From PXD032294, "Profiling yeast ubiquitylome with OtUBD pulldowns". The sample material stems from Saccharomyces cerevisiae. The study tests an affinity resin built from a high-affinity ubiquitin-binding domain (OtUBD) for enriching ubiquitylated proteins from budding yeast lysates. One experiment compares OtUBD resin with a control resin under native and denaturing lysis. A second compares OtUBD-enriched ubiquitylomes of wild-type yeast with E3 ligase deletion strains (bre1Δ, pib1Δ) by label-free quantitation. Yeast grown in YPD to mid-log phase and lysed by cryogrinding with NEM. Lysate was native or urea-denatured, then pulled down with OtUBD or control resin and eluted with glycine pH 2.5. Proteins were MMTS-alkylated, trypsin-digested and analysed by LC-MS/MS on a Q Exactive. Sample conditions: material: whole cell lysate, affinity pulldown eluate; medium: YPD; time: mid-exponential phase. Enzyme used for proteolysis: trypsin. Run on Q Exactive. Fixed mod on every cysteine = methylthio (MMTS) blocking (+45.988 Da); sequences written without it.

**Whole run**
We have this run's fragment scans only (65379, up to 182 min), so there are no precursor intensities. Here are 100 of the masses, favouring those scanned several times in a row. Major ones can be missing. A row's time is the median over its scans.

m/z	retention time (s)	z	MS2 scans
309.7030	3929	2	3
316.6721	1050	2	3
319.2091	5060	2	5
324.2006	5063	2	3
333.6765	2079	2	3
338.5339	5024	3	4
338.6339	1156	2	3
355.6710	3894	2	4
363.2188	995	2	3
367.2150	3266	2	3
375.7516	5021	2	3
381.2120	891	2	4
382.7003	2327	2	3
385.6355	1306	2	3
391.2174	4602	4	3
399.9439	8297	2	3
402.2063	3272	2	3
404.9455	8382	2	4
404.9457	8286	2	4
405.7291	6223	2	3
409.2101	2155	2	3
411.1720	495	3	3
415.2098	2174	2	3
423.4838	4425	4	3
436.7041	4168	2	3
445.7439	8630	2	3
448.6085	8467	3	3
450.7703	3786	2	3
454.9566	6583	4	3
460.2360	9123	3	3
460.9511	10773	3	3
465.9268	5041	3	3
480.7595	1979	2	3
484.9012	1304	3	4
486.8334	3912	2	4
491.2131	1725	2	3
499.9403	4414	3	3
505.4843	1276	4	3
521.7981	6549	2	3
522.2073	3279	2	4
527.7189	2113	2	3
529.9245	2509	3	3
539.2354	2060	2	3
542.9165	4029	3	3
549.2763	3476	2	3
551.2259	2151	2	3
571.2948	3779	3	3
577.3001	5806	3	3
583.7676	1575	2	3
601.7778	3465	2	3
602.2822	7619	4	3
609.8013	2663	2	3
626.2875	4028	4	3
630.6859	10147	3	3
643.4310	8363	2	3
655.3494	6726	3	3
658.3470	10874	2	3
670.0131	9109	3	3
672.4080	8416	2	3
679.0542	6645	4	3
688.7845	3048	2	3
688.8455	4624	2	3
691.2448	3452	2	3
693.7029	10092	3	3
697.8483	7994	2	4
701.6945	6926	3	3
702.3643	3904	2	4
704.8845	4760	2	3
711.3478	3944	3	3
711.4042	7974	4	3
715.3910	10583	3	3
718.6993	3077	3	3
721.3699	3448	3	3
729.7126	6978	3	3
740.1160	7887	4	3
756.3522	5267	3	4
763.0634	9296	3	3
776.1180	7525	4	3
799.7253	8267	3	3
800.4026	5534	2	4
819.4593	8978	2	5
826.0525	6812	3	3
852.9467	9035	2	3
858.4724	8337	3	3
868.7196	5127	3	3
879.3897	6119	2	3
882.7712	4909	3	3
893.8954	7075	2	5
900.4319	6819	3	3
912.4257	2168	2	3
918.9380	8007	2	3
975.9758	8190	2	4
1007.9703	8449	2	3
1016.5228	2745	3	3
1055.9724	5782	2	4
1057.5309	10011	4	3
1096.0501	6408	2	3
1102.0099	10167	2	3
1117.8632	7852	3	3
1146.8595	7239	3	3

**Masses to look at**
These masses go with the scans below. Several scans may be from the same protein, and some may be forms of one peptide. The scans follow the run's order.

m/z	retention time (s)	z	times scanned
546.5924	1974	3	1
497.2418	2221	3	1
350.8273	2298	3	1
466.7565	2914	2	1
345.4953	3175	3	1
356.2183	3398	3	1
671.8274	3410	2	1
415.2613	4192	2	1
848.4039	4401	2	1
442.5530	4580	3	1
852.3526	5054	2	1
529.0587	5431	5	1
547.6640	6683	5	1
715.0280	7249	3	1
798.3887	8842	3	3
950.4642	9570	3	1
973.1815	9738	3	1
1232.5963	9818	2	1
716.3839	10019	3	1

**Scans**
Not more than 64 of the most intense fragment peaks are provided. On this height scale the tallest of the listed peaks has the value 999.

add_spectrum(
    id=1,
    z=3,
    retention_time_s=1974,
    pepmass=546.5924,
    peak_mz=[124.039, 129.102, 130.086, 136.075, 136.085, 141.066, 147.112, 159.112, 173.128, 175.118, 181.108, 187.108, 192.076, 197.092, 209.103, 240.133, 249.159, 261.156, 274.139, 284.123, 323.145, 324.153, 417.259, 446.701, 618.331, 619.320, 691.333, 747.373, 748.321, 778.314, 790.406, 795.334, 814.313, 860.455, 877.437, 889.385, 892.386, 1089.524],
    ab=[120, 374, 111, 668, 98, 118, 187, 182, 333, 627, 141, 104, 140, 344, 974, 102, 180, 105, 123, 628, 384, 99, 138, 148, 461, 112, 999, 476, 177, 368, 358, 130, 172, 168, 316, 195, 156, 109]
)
Interpreted peaks: 175.118 = y1 | 417.259 = y3 | 618.331 = y5 | 747.373 = y6 | 860.455 = y7 | 1089.524 = y9 | 209.103 = b2 | 323.145 = b3 | 778.314 = b7 | 181.108 = a2
Possible peptides:
1. AHNPENDLESNNKR [almost certain]
From: Sodium/potassium exporting P-type ATPase 2 (ENA2, Q01896) (or a close relative)

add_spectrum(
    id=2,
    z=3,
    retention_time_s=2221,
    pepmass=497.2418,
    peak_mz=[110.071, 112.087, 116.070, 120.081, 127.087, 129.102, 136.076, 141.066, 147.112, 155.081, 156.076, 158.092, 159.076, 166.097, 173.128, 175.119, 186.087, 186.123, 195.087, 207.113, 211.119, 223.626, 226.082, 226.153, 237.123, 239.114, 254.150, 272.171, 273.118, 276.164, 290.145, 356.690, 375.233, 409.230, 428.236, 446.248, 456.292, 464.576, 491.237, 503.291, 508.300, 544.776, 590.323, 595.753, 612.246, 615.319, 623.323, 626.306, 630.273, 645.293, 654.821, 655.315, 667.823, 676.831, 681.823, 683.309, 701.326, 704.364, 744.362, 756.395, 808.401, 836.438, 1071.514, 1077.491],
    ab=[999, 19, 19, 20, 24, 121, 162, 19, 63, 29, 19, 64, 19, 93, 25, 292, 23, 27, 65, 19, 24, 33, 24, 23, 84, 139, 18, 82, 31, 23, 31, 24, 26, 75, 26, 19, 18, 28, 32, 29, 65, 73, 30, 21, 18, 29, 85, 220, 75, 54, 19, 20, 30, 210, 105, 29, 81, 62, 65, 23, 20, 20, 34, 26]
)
Interpreted peaks: 175.119 = y1 | 290.145 = y2 | 446.248 = y3 | 223.626 = y3^2+ | 544.776 = y10^2+ | 626.306 = y11^2+ | 676.831 = y12^2+ | 239.114 = b2 | 158.092 = y1-NH3 | 273.118 = y2-NH3 | 428.236 = y3-H2O | 645.293 = y5-NH3 | 744.362 = y6-NH3 | 1071.514 = y10-NH3 | 667.823 = y12-H2O^2+ | 612.246 = b6-H2O | 211.119 = a2 | 491.237 = prec-H2O^3+ | 110.071 = immonium H | 112.087 = immonium R-NH3 | 136.076 = immonium Y
Possible peptides:
1. HTYGGNVVTDRDR [almost certain]
From: Serine/threonine-protein kinase KIN4 (KIN4, Q01919)

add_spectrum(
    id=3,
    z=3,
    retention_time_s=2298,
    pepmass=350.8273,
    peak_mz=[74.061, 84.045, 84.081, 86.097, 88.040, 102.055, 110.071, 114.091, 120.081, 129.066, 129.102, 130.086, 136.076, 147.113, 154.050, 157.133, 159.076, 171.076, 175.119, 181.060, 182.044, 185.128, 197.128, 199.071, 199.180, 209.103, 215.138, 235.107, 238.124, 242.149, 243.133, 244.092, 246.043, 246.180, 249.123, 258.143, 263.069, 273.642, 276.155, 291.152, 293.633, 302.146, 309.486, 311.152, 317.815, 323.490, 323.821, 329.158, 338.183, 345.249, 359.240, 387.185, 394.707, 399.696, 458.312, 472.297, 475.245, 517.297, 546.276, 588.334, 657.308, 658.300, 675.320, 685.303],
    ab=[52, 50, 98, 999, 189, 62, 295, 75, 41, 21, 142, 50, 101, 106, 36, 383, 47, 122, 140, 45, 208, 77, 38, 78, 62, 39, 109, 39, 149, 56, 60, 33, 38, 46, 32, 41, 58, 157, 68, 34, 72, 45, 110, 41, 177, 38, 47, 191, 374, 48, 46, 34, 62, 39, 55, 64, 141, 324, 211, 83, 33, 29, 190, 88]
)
Interpreted peaks: 175.119 = y1 | 338.183 = y2 | 475.245 = y3 | 238.124 = y3^2+ | 546.276 = y4 | 273.642 = y4^2+ | 675.320 = y5 | 394.707 = y6^2+ | 263.069 = b2 | 657.308 = y5-H2O | 329.158 = y5-H2O^2+ | 199.071 = b2-CH4SO | 88.040 = a1 | 209.103 = AH internal | 215.138 = IE-CO internal | 243.133 = IE internal | 84.045 = immonium E-H2O | 86.097 = immonium L/I | 102.055 = immonium E | 110.071 = immonium H | 136.076 = immonium Y
Possible peptides:
1. DM[Oxidation]IEAHYR [almost certain]
From: Glutamine synthetase (GLN1, P32288)

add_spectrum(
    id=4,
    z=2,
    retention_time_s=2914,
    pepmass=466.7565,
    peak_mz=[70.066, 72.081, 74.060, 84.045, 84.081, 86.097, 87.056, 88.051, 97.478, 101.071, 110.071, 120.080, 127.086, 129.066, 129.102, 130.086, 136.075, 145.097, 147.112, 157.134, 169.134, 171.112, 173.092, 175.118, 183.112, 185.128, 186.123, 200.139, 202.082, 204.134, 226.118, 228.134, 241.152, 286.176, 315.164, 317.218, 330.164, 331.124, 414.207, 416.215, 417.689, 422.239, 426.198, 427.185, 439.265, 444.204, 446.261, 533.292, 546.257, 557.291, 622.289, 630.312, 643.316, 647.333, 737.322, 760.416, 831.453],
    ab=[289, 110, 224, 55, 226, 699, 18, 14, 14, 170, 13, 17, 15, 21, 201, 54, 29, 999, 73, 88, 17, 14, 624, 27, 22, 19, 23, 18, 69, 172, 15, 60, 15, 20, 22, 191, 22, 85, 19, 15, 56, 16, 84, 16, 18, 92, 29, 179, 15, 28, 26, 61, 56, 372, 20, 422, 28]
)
Interpreted peaks: 147.112 = y1 | 204.134 = y2 | 317.218 = y3 | 446.261 = y4 | 533.292 = y5 | 647.333 = y6 | 760.416 = y7 | 831.453 = y8 | 173.092 = b2 | 286.176 = b3 | 129.102 = y1-H2O | 130.086 = y1-NH3 | 186.123 = y2-H2O | 630.312 = y6-NH3 | 315.164 = y6-H2O^2+ | 74.060 = a1 | 145.097 = a2 | 157.134 = AL-CO internal | 171.112 = IG internal | 185.128 = AL internal | 200.139 = LN-CO internal | 202.082 = NS internal | 228.134 = LN internal | 330.164 = SEI internal | 331.124 = NSE internal | 444.204 = LNSE internal | 84.045 = immonium E-H2O | 84.081 = immonium K-NH3 | 86.097 = immonium L/I | 87.056 = immonium N
Possible peptides:
1. TALNSEIGK [almost certain]
From: Sodium/potassium exporting P-type ATPase 2 (ENA2, Q01896) (or a close relative)

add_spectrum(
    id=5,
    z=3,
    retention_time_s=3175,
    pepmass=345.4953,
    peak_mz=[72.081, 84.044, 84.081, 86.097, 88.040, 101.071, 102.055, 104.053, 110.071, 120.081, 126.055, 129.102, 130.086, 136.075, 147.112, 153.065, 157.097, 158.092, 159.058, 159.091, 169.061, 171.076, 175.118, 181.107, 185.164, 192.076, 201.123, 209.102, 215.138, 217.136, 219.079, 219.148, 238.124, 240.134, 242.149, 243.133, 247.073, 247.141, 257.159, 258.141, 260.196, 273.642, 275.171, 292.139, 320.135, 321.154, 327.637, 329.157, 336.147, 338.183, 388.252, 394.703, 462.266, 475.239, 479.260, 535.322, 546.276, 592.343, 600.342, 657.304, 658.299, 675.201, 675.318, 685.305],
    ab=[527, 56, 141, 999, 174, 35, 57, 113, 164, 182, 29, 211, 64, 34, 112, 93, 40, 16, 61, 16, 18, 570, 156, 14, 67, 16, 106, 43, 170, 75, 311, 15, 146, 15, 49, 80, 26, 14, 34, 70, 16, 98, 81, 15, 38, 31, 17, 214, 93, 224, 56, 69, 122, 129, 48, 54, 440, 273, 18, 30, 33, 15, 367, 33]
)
Compared with scan 3, the neutral mass is about 16.00 Da lighter. Shared peaks include that scan's y1, y2, y3, y3^2+, y4, y4^2+, y5 and y6^2+. Shifted by that mass: scan 3's b2 to 247.073.
Interpreted peaks: 175.118 = y1 | 338.183 = y2 | 475.239 = y3 | 238.124 = y3^2+ | 546.276 = y4 | 273.642 = y4^2+ | 675.318 = y5 | 394.703 = y6^2+ | 247.073 = b2 | 158.092 = y1-NH3 | 321.154 = y2-NH3 | 657.304 = y5-H2O | 329.157 = y5-H2O^2+ | 88.040 = a1 | 219.079 = a2 | 181.107 = AH-CO internal | 209.102 = AH internal | 215.138 = IE-CO internal | 243.133 = IE internal | 84.044 = immonium E-H2O | 86.097 = immonium L/I | 102.055 = immonium E | 104.053 = immonium M | 110.071 = immonium H | 136.075 = immonium Y
Possible peptides:
1. DMIEAHYR [almost certain]
From: Glutamine synthetase (GLN1, P32288)

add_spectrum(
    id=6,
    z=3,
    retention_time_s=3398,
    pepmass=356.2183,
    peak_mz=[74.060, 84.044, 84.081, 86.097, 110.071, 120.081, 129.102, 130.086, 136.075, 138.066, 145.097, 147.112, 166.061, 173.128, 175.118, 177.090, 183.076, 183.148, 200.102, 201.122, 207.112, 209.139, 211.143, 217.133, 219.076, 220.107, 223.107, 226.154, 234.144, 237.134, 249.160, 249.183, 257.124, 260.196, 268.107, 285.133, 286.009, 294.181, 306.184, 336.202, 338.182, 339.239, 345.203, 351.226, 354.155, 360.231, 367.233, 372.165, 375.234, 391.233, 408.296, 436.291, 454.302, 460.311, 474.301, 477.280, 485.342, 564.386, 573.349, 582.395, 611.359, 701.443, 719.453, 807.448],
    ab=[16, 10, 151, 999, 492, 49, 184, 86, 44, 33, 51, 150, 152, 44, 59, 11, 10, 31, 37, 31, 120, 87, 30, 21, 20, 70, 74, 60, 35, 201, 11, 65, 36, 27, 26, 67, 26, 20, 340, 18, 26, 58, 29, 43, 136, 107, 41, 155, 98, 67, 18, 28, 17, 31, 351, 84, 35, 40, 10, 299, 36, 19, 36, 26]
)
Interpreted peaks: 147.112 = y1 | 74.060 = y1^2+ | 260.196 = y2 | 485.342 = y4 | 582.395 = y5 | 719.453 = y6 | 360.231 = y6^2+ | 477.280 = y8^2+ | 201.122 = b2 | 807.448 = b7 | 129.102 = y1-H2O | 130.086 = y1-NH3 | 339.239 = y3-H2O | 173.128 = a2 | 183.148 = PL-CO internal | 211.143 = PL internal | 226.154 = PK internal | 285.133 = FH internal | 354.155 = SFH-H2O internal | 372.165 = SFH internal | 436.291 = PKPL internal | 84.081 = immonium K-NH3 | 86.097 = immonium L/I | 110.071 = immonium H | 120.081 = immonium F
Possible peptides:
1. ISFHPKPLK [almost certain]
From: Glutamine synthetase (GLN1, P32288)

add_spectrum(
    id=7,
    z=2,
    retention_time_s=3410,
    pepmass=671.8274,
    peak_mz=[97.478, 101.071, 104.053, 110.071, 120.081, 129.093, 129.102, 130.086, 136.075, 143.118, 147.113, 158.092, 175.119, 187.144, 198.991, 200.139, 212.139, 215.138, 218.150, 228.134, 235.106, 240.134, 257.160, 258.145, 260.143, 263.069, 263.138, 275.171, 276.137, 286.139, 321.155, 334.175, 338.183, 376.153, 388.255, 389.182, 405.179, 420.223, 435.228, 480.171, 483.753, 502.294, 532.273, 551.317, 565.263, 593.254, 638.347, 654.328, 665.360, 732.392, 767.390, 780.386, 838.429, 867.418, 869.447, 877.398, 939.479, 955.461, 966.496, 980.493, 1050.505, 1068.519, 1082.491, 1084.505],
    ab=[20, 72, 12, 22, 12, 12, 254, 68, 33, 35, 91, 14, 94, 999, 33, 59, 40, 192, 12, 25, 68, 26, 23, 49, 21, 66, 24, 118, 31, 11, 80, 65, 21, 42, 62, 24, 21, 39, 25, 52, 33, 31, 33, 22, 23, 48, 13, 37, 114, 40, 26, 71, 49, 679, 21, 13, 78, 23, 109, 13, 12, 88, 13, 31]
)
Interpreted peaks: 147.113 = y1 | 732.392 = y7 | 869.447 = y8 | 435.228 = y8^2+ | 966.496 = y9 | 483.753 = y9^2+ | 263.069 = b2 | 376.153 = b3 | 129.102 = y1-H2O | 130.086 = y1-NH3 | 258.145 = y2-H2O | 104.053 = immonium M | 110.071 = immonium H
Possible peptides:
1. M[Oxidation]DLPHNALTGEK picked at isotope +1 [more likely than not]
From: Sodium/potassium exporting P-type ATPase 2 (ENA2, Q01896) (or a close relative), if the peptide is right

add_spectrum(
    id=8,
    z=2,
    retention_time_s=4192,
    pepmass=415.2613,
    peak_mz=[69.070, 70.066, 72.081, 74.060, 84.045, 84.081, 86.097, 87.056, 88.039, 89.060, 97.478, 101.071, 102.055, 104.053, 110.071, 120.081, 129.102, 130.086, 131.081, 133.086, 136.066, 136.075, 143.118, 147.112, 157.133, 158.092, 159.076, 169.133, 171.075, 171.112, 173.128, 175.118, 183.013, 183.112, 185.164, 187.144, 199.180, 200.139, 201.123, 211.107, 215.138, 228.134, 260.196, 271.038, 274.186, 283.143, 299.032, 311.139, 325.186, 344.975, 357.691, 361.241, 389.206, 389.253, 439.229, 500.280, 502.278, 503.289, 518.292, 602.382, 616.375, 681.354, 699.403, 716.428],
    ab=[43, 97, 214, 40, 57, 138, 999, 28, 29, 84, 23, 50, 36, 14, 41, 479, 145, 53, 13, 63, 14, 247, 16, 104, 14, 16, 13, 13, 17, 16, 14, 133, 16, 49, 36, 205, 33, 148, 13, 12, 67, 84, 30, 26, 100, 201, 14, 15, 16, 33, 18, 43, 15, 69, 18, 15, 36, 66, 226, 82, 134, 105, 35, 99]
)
Interpreted peaks: 147.112 = y1 | 260.196 = y2 | 361.241 = y3 | 602.382 = y5 | 716.428 = y6 | 228.134 = b2 | 129.102 = y1-H2O | 130.086 = y1-NH3 | 699.403 = y6-NH3 | 211.107 = b2-NH3 | 200.139 = a2 | 74.060 = immonium T | 84.045 = immonium Q-NH3 | 84.081 = immonium K-NH3 | 86.097 = immonium L/I | 87.056 = immonium N | 101.071 = immonium Q
Possible peptides:
1. INLQTIK [almost certain]
From: Serine/threonine-protein kinase KIN4 (KIN4, Q01919)

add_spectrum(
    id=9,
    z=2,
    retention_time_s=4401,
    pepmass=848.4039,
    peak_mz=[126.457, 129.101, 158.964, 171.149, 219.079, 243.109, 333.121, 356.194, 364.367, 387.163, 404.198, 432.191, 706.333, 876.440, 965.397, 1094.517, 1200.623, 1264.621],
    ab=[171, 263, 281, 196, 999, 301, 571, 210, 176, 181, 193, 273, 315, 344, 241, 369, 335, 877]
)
Interpreted peaks: 706.333 = y7 | 876.440 = y9 | 1094.517 = y11 | 1264.621 = y13 | 219.079 = b2 | 333.121 = b3 | 432.191 = b4 | 129.101 = y1-H2O | 1200.623 = y13-CH4SO | 404.198 = a4
Possible peptides:
1. M[Oxidation]ANVGIAM[Oxidation]GINGSDVSK [highly likely]
From: Sodium/potassium exporting P-type ATPase 2 (ENA2, Q01896) (or a close relative)

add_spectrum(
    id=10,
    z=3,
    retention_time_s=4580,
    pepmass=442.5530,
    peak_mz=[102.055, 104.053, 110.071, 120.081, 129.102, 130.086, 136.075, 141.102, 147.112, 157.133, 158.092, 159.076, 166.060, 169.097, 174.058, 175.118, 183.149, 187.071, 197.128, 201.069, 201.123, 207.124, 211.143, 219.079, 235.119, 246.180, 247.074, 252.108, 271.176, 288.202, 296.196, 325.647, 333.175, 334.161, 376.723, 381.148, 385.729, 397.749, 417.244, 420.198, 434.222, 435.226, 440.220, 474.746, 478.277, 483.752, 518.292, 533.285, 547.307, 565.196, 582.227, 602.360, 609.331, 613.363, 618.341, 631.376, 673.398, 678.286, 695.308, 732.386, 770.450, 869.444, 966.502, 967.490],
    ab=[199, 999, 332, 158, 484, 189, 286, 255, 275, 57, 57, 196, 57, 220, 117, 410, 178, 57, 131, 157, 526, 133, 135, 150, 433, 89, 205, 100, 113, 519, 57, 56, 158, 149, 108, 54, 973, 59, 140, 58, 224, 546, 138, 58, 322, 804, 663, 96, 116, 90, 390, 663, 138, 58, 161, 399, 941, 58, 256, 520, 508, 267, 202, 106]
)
Interpreted peaks: 147.112 = y1 | 333.175 = y3 | 434.222 = y4 | 547.307 = y5 | 618.341 = y6 | 732.386 = y7 | 869.444 = y8 | 435.226 = y8^2+ | 966.502 = y9 | 483.752 = y9^2+ | 247.074 = b2 | 129.102 = y1-H2O | 130.086 = y1-NH3 | 474.746 = y9-H2O^2+ | 219.079 = a2 | 420.198 = PHNA internal | 533.285 = PHNAL internal | 102.055 = immonium E | 104.053 = immonium M | 110.071 = immonium H
Possible peptides:
1. MDLPHNALTGEK [highly likely]
From: Sodium/potassium exporting P-type ATPase 2 (ENA2, Q01896) (or a close relative)

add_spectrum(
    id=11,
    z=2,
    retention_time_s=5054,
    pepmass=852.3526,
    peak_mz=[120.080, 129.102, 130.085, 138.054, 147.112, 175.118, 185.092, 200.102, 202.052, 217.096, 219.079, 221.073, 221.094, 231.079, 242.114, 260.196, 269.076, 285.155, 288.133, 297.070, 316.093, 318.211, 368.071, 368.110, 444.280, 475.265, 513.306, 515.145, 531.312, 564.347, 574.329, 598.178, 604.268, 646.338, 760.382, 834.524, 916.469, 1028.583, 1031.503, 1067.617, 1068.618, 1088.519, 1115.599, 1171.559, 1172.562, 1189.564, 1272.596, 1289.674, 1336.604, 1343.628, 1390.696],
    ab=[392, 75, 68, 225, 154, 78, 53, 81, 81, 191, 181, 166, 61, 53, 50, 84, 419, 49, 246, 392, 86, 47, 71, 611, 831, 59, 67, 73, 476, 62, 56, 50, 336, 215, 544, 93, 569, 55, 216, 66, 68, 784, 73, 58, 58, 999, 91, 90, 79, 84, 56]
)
Interpreted peaks: 147.112 = y1 | 260.196 = y2 | 444.280 = y4 | 531.312 = y5 | 646.338 = y6 | 760.382 = y7 | 916.469 = y9 | 1031.503 = y10 | 1088.519 = y11 | 1189.564 = y12 | 1336.604 = y13 | 297.070 = b2 | 368.110 = b3 | 515.145 = b4 | 129.102 = y1-H2O | 130.085 = y1-NH3 | 513.306 = y5-H2O | 1171.559 = y12-H2O | 1272.596 = y13-CH4SO | 598.178 = b5-H2O | 269.076 = a2 | 185.092 = SP internal | 219.079 = AM[Oxidation] internal | 120.080 = immonium F | 1172.562 = y12-H2O iso1
Possible peptides:
1. FCAM[Oxidation]TGDGVNDSPSLK [highly likely]
From: Sodium/potassium exporting P-type ATPase 2 (ENA2, Q01896) (or a close relative)

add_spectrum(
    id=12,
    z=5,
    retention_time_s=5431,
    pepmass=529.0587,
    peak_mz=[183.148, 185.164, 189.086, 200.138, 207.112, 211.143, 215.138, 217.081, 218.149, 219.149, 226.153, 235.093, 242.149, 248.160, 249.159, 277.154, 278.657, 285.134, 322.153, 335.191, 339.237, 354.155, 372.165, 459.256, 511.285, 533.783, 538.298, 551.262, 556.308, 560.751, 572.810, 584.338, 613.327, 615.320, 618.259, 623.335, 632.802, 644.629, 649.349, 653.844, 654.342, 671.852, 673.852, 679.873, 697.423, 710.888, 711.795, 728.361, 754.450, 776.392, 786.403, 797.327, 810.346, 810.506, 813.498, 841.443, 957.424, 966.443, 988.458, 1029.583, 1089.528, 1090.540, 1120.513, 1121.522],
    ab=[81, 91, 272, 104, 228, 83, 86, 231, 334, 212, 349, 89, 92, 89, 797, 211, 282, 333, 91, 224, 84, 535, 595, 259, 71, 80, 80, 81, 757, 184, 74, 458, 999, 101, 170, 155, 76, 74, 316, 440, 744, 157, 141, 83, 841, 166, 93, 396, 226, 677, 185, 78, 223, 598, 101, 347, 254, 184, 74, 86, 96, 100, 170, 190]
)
Interpreted peaks: 248.160 = y2 | 335.191 = y3 | 649.349 = y6 | 786.403 = y7 | 560.751 = y11^2+ | 618.259 = y12^2+ | 797.327 = y15^2+ | 966.443 = y18^2+ | 644.629 = y18^3+ | 957.424 = y18-H2O^2+ | 988.458 = b18-NH3^2+
Possible peptides:
1. ISFHPKPLKGDWN[Deamidated]GAGCHTNVSTK [highly likely]
From: Glutamine synthetase (GLN1, P32288)

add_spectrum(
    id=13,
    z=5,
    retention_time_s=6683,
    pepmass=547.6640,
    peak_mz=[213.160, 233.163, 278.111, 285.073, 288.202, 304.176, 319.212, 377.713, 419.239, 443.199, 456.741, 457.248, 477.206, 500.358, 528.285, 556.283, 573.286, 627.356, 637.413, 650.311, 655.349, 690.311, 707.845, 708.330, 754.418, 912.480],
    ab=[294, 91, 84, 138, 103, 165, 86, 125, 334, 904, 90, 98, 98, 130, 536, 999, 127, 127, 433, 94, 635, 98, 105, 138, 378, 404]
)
Interpreted peaks: 573.286 = y4 | 912.480 = y7 | 456.741 = y7^2+ | 650.311 = y11^2+ | 443.199 = b4 | 556.283 = b5 | 655.349 = b6 | 754.418 = b7 | 377.713 = b7^2+ | 528.285 = a5 | 627.356 = a6 | 213.160 = IV internal | 278.111 = YN internal
Possible peptides:
1. RGDNIVVLAACYNNDGTPNKFNHR [highly likely]
From: Glutamine synthetase (GLN1, P32288)

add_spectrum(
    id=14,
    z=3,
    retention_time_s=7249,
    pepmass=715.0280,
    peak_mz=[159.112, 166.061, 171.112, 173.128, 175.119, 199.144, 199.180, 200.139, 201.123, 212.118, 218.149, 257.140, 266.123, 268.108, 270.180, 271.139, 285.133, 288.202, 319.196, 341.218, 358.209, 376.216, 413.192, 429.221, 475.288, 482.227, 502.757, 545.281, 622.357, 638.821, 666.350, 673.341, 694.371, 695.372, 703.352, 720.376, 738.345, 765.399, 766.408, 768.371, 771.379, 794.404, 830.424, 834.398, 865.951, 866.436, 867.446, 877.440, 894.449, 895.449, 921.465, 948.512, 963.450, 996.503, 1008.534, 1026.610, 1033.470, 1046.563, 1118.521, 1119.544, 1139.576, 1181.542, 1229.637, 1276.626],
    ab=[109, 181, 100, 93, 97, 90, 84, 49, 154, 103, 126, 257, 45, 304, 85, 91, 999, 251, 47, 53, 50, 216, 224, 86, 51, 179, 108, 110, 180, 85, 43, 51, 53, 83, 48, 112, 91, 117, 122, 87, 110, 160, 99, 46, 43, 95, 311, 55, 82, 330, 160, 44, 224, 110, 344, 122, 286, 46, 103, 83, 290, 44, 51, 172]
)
Interpreted peaks: 218.149 = y2 | 319.196 = y3 | 376.216 = y4 | 475.288 = y5 | 622.357 = y6 | 794.404 = y8 | 895.449 = y9 | 1008.534 = y10 | 1139.576 = y11 | 1276.626 = y12 | 638.821 = y12^2+ | 830.424 = y16^2+ | 865.951 = y17^2+ | 285.133 = b2 | 413.192 = b3 | 768.371 = b7 | 867.446 = b8 | 502.757 = b9^2+ | 200.139 = y2-H2O | 201.123 = y2-NH3 | 358.209 = y4-H2O | 877.440 = y9-H2O | 921.465 = y18-NH3^2+ | 1118.521 = b10-NH3 | 257.140 = a2 | 171.112 = GI internal | 266.123 = HQ internal
Possible peptides:
1. FHQAGINVHMLTGDFVGTAK [almost certain]
From: Sodium/potassium exporting P-type ATPase 2 (ENA2, Q01896) (or a close relative)
Probably co-isolated: SGRPFPEFDFPQQQGYDK (3+, m/z 715.00): 482.227 = y4 | 545.281 = b5 | 738.345 = y6 | 771.379 = b7 | 963.450 = y8 | 1033.470 = b9

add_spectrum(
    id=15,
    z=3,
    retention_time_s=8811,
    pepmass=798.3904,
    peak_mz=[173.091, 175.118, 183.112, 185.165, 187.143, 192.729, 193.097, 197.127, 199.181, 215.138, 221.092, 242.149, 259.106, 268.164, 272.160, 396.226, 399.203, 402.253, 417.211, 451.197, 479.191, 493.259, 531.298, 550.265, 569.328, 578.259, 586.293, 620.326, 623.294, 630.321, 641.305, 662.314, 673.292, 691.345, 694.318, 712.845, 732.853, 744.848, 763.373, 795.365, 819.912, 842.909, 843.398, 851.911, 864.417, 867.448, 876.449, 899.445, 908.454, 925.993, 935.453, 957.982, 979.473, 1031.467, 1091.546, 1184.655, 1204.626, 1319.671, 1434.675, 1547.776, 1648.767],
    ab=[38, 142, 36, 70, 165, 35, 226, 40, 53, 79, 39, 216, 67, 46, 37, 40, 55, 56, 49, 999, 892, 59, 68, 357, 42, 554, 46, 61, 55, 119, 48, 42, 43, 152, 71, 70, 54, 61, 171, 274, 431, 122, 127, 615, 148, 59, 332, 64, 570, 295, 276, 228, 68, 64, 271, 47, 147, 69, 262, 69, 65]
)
Interpreted peaks: 175.118 = y1 | 402.253 = y3 | 531.298 = y4 | 399.203 = y6^2+ | 694.318 = y12^2+ | 744.848 = y13^2+ | 795.365 = y14^2+ | 851.911 = y15^2+ | 908.454 = y16^2+ | 957.982 = y17^2+ | 259.106 = b2 | 479.191 = b4 | 578.259 = b5 | 691.345 = b6 | 712.845 = y13-CH4SO^2+ | 763.373 = y14-CH4SO^2+ | 819.912 = y15-CH4SO^2+ | 842.909 = y15-H2O^2+ | 843.398 = y15-NH3^2+ | 876.449 = y16-CH4SO^2+ | 899.445 = y16-H2O^2+ | 451.197 = a4 | 550.265 = a5 | 187.143 = LT-CO internal | 193.097 = GY-CO internal | 197.127 = LT-H2O internal | 215.138 = LT internal | 221.092 = GY internal | 242.149 = AGI internal
Possible peptides:
1. [Gln->pyro-Glu]-QFGYVILTTSAGIM[Oxidation]DHEEARR [almost certain]
From: Small ribosomal subunit protein uS8A (RPS22A, P0C0W1) (or a close relative)

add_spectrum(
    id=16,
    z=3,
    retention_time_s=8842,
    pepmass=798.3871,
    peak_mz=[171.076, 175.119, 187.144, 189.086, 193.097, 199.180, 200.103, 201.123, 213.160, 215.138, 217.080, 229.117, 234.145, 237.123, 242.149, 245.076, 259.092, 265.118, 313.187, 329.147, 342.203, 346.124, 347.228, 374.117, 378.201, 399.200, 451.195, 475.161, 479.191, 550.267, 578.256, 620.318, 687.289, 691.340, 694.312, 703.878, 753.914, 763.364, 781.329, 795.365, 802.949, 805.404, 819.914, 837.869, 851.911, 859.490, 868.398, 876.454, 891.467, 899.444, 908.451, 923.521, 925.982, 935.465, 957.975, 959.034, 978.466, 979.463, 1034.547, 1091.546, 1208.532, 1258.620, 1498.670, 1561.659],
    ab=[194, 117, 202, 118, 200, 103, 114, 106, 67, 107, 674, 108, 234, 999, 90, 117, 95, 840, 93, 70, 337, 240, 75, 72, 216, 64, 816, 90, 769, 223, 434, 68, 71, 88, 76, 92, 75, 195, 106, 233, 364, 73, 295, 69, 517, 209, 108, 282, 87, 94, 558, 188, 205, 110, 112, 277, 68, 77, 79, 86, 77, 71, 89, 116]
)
Interpreted peaks: 175.119 = y1 | 399.200 = y6^2+ | 694.312 = y12^2+ | 795.365 = y14^2+ | 851.911 = y15^2+ | 908.451 = y16^2+ | 957.975 = y17^2+ | 479.191 = b4 | 578.256 = b5 | 691.340 = b6 | 763.364 = y14-CH4SO^2+ | 876.454 = y16-CH4SO^2+ | 899.444 = y16-H2O^2+ | 925.982 = y17-CH4SO^2+ | 451.195 = a4 | 242.149 = AGI internal
Possible peptides:
1. Q[Ammonia-loss]FGYVILTTSAGIM[Oxidation]DHEEARR [less likely]
From: Small ribosomal subunit protein uS8A (RPS22A, P0C0W1) (or a close relative), if the peptide is right

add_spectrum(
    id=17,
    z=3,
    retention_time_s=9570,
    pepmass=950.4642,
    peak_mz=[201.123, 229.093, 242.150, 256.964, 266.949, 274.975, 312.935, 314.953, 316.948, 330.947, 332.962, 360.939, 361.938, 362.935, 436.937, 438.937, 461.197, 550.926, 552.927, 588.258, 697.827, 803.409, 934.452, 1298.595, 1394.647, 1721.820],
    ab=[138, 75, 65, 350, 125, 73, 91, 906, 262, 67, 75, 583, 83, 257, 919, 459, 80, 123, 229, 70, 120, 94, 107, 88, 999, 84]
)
Interpreted peaks: 803.409 = y6 | 934.452 = y7 | 1394.647 = y11 | 697.827 = y11^2+ | 1721.820 = y14 | 201.123 = b2
Possible peptides:
1. SLTDGDINNVVDVLPSFEMYNTLHR [about even]
From: Ubiquitin ligase-binding protein BUL1 (BUL1, P48524), if the peptide is right

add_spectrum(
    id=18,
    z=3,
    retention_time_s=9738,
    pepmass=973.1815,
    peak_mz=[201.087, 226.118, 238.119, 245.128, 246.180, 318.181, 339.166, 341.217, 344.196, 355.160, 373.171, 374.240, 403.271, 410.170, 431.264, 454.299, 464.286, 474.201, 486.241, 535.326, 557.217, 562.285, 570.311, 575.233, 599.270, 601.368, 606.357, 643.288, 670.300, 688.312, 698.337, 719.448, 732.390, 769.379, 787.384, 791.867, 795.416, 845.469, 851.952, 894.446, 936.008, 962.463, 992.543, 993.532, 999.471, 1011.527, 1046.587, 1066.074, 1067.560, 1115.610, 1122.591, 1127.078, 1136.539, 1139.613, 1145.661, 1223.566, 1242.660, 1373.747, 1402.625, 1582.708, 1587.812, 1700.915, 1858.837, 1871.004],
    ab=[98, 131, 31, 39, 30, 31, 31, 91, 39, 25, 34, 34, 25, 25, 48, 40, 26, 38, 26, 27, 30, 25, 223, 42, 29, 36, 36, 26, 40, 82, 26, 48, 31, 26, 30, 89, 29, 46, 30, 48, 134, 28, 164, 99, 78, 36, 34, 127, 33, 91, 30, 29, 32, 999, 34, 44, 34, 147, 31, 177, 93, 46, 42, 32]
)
Interpreted peaks: 246.180 = y2 | 374.240 = y4 | 1139.613 = y11 | 570.311 = y11^2+ | 1587.812 = y15 | 1700.915 = y16 | 1871.004 = y18 | 936.008 = y18^2+ | 992.543 = y19^2+ | 1066.074 = y20^2+ | 1115.610 = y21^2+ | 373.171 = b4 | 575.233 = b6 | 688.312 = b7 | 787.384 = b8 | 1122.591 = y11-NH3 | 226.118 = b3-H2O | 355.160 = b4-H2O | 557.217 = b6-H2O | 670.300 = b7-H2O | 769.379 = b8-H2O | 201.087 = AE internal | 318.181 = FLG internal | 341.217 = GLIG internal | 431.264 = FLGL internal
Possible peptides:
1. ATAESDLVFLGLIGIYDPPRNETAGAVK [highly likely]
From: Sodium/potassium exporting P-type ATPase 2 (ENA2, Q01896) (or a close relative)

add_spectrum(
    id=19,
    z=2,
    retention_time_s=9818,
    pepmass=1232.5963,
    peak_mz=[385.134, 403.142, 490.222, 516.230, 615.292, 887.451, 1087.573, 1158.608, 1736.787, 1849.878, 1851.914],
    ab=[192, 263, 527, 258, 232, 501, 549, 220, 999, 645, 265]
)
Interpreted peaks: 490.222 = y4 | 887.451 = y8 | 1087.573 = y10 | 1158.608 = y11 | 1736.787 = y16 | 1849.878 = y17 | 403.142 = b4 | 516.230 = b5 | 615.292 = b6 | 385.134 = b4-H2O
Possible peptides:
1. EASDIVLSDDNFASILNAVEEGR [highly likely]
From: Sodium/potassium exporting P-type ATPase 2 (ENA2, Q01896) (or a close relative)

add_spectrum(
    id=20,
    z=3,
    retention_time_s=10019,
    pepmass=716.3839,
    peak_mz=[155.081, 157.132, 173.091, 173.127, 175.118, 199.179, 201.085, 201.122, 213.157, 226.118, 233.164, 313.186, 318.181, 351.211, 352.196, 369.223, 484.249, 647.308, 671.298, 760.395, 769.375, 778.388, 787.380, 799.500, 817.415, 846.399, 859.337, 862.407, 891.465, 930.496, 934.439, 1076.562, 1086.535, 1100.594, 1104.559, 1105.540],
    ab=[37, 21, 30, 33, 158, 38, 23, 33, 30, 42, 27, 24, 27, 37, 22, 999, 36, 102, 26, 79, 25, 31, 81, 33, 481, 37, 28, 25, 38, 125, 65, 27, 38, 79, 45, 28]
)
Compared with scan 18, the neutral mass is about 770.39 Da lighter. The peaks in common include scan 18's b8. Moved by the same mass: that scan's y11 to 369.223 (y3 here), y15 to 817.415 (y7 here), y18 to 1100.594 (y10 here).
Interpreted peaks: 175.118 = y1 | 369.223 = y3 | 484.249 = y4 | 647.308 = y5 | 760.395 = y6 | 817.415 = y7 | 930.496 = y8 | 1100.594 = y10 | 173.091 = b2 | 787.380 = b8 | 934.439 = b9 | 1104.559 = b11 | 351.211 = y3-H2O | 352.196 = y3-NH3 | 155.081 = b2-H2O | 226.118 = b3-H2O | 769.375 = b8-H2O | 1086.535 = b11-H2O | 1076.562 = a11 | 201.085 = AE internal | 213.157 = LV internal | 318.181 = FLG internal
Possible peptides:
1. ATAESDLVFLGLIGIYDPPR [almost certain]
From: Sodium/potassium exporting P-type ATPase 2 (ENA2, Q01896) (or a close relative)

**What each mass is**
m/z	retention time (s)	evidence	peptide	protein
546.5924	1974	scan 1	AHNPENDLESNNKR	ENA2 (or a close relative)
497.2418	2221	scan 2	HTYGGNVVTDRDR	KIN4
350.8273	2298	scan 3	DM[Oxidation]IEAHYR	GLN1
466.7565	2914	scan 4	TALNSEIGK	ENA2 (or a close relative)
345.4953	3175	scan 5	DMIEAHYR	GLN1
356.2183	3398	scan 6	ISFHPKPLK	GLN1
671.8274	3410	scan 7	M[Oxidation]DLPHNALTGEK picked at isotope +1 (uncertain)	ENA2 (or a close relative), if the peptide is right
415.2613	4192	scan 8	INLQTIK	KIN4
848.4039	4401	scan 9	M[Oxidation]ANVGIAM[Oxidation]GINGSDVSK	ENA2 (or a close relative)
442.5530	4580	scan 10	MDLPHNALTGEK	ENA2 (or a close relative)
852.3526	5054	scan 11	FCAM[Oxidation]TGDGVNDSPSLK	ENA2 (or a close relative)
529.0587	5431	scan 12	ISFHPKPLKGDWN[Deamidated]GAGCHTNVSTK	GLN1
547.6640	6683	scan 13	RGDNIVVLAACYNNDGTPNKFNHR	GLN1
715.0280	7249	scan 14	FHQAGINVHMLTGDFVGTAK	ENA2 (or a close relative)
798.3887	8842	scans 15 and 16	[Gln->pyro-Glu]-QFGYVILTTSAGIM[Oxidation]DHEEARR	RPS22A (or a close relative)
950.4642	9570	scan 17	SLTDGDINNVVDVLPSFEMYNTLHR (uncertain)	BUL1, if the peptide is right
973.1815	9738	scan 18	ATAESDLVFLGLIGIYDPPRNETAGAVK	ENA2 (or a close relative)
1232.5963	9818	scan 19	EASDIVLSDDNFASILNAVEEGR	ENA2 (or a close relative)
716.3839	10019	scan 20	ATAESDLVFLGLIGIYDPPR	ENA2 (or a close relative)

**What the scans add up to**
- Scans 1, 4, 9, 10, 11, 14, 18, 19 and 20: 9 peptides of Sodium/potassium exporting P-type ATPase 2 (ENA2, Q01896). These scans cover residues 227-235, 493-504, 633-660, 662-681, 751-806 and 1056-1069 of its 1091 residues. Each could also come from a close relative. Scan 7 may belong here too.
- Scans 2 and 8: 2 peptides of Serine/threonine-protein kinase KIN4 (KIN4, Q01919). These scans cover residues 8-20 and 302-308 of its 800 residues.
- Scans 3, 5, 6, 12 and 13: 4 peptides of Glutamine synthetase (GLN1, P32288). These scans cover residues 88-111, 171-178 and 233-256 of its 370 residues.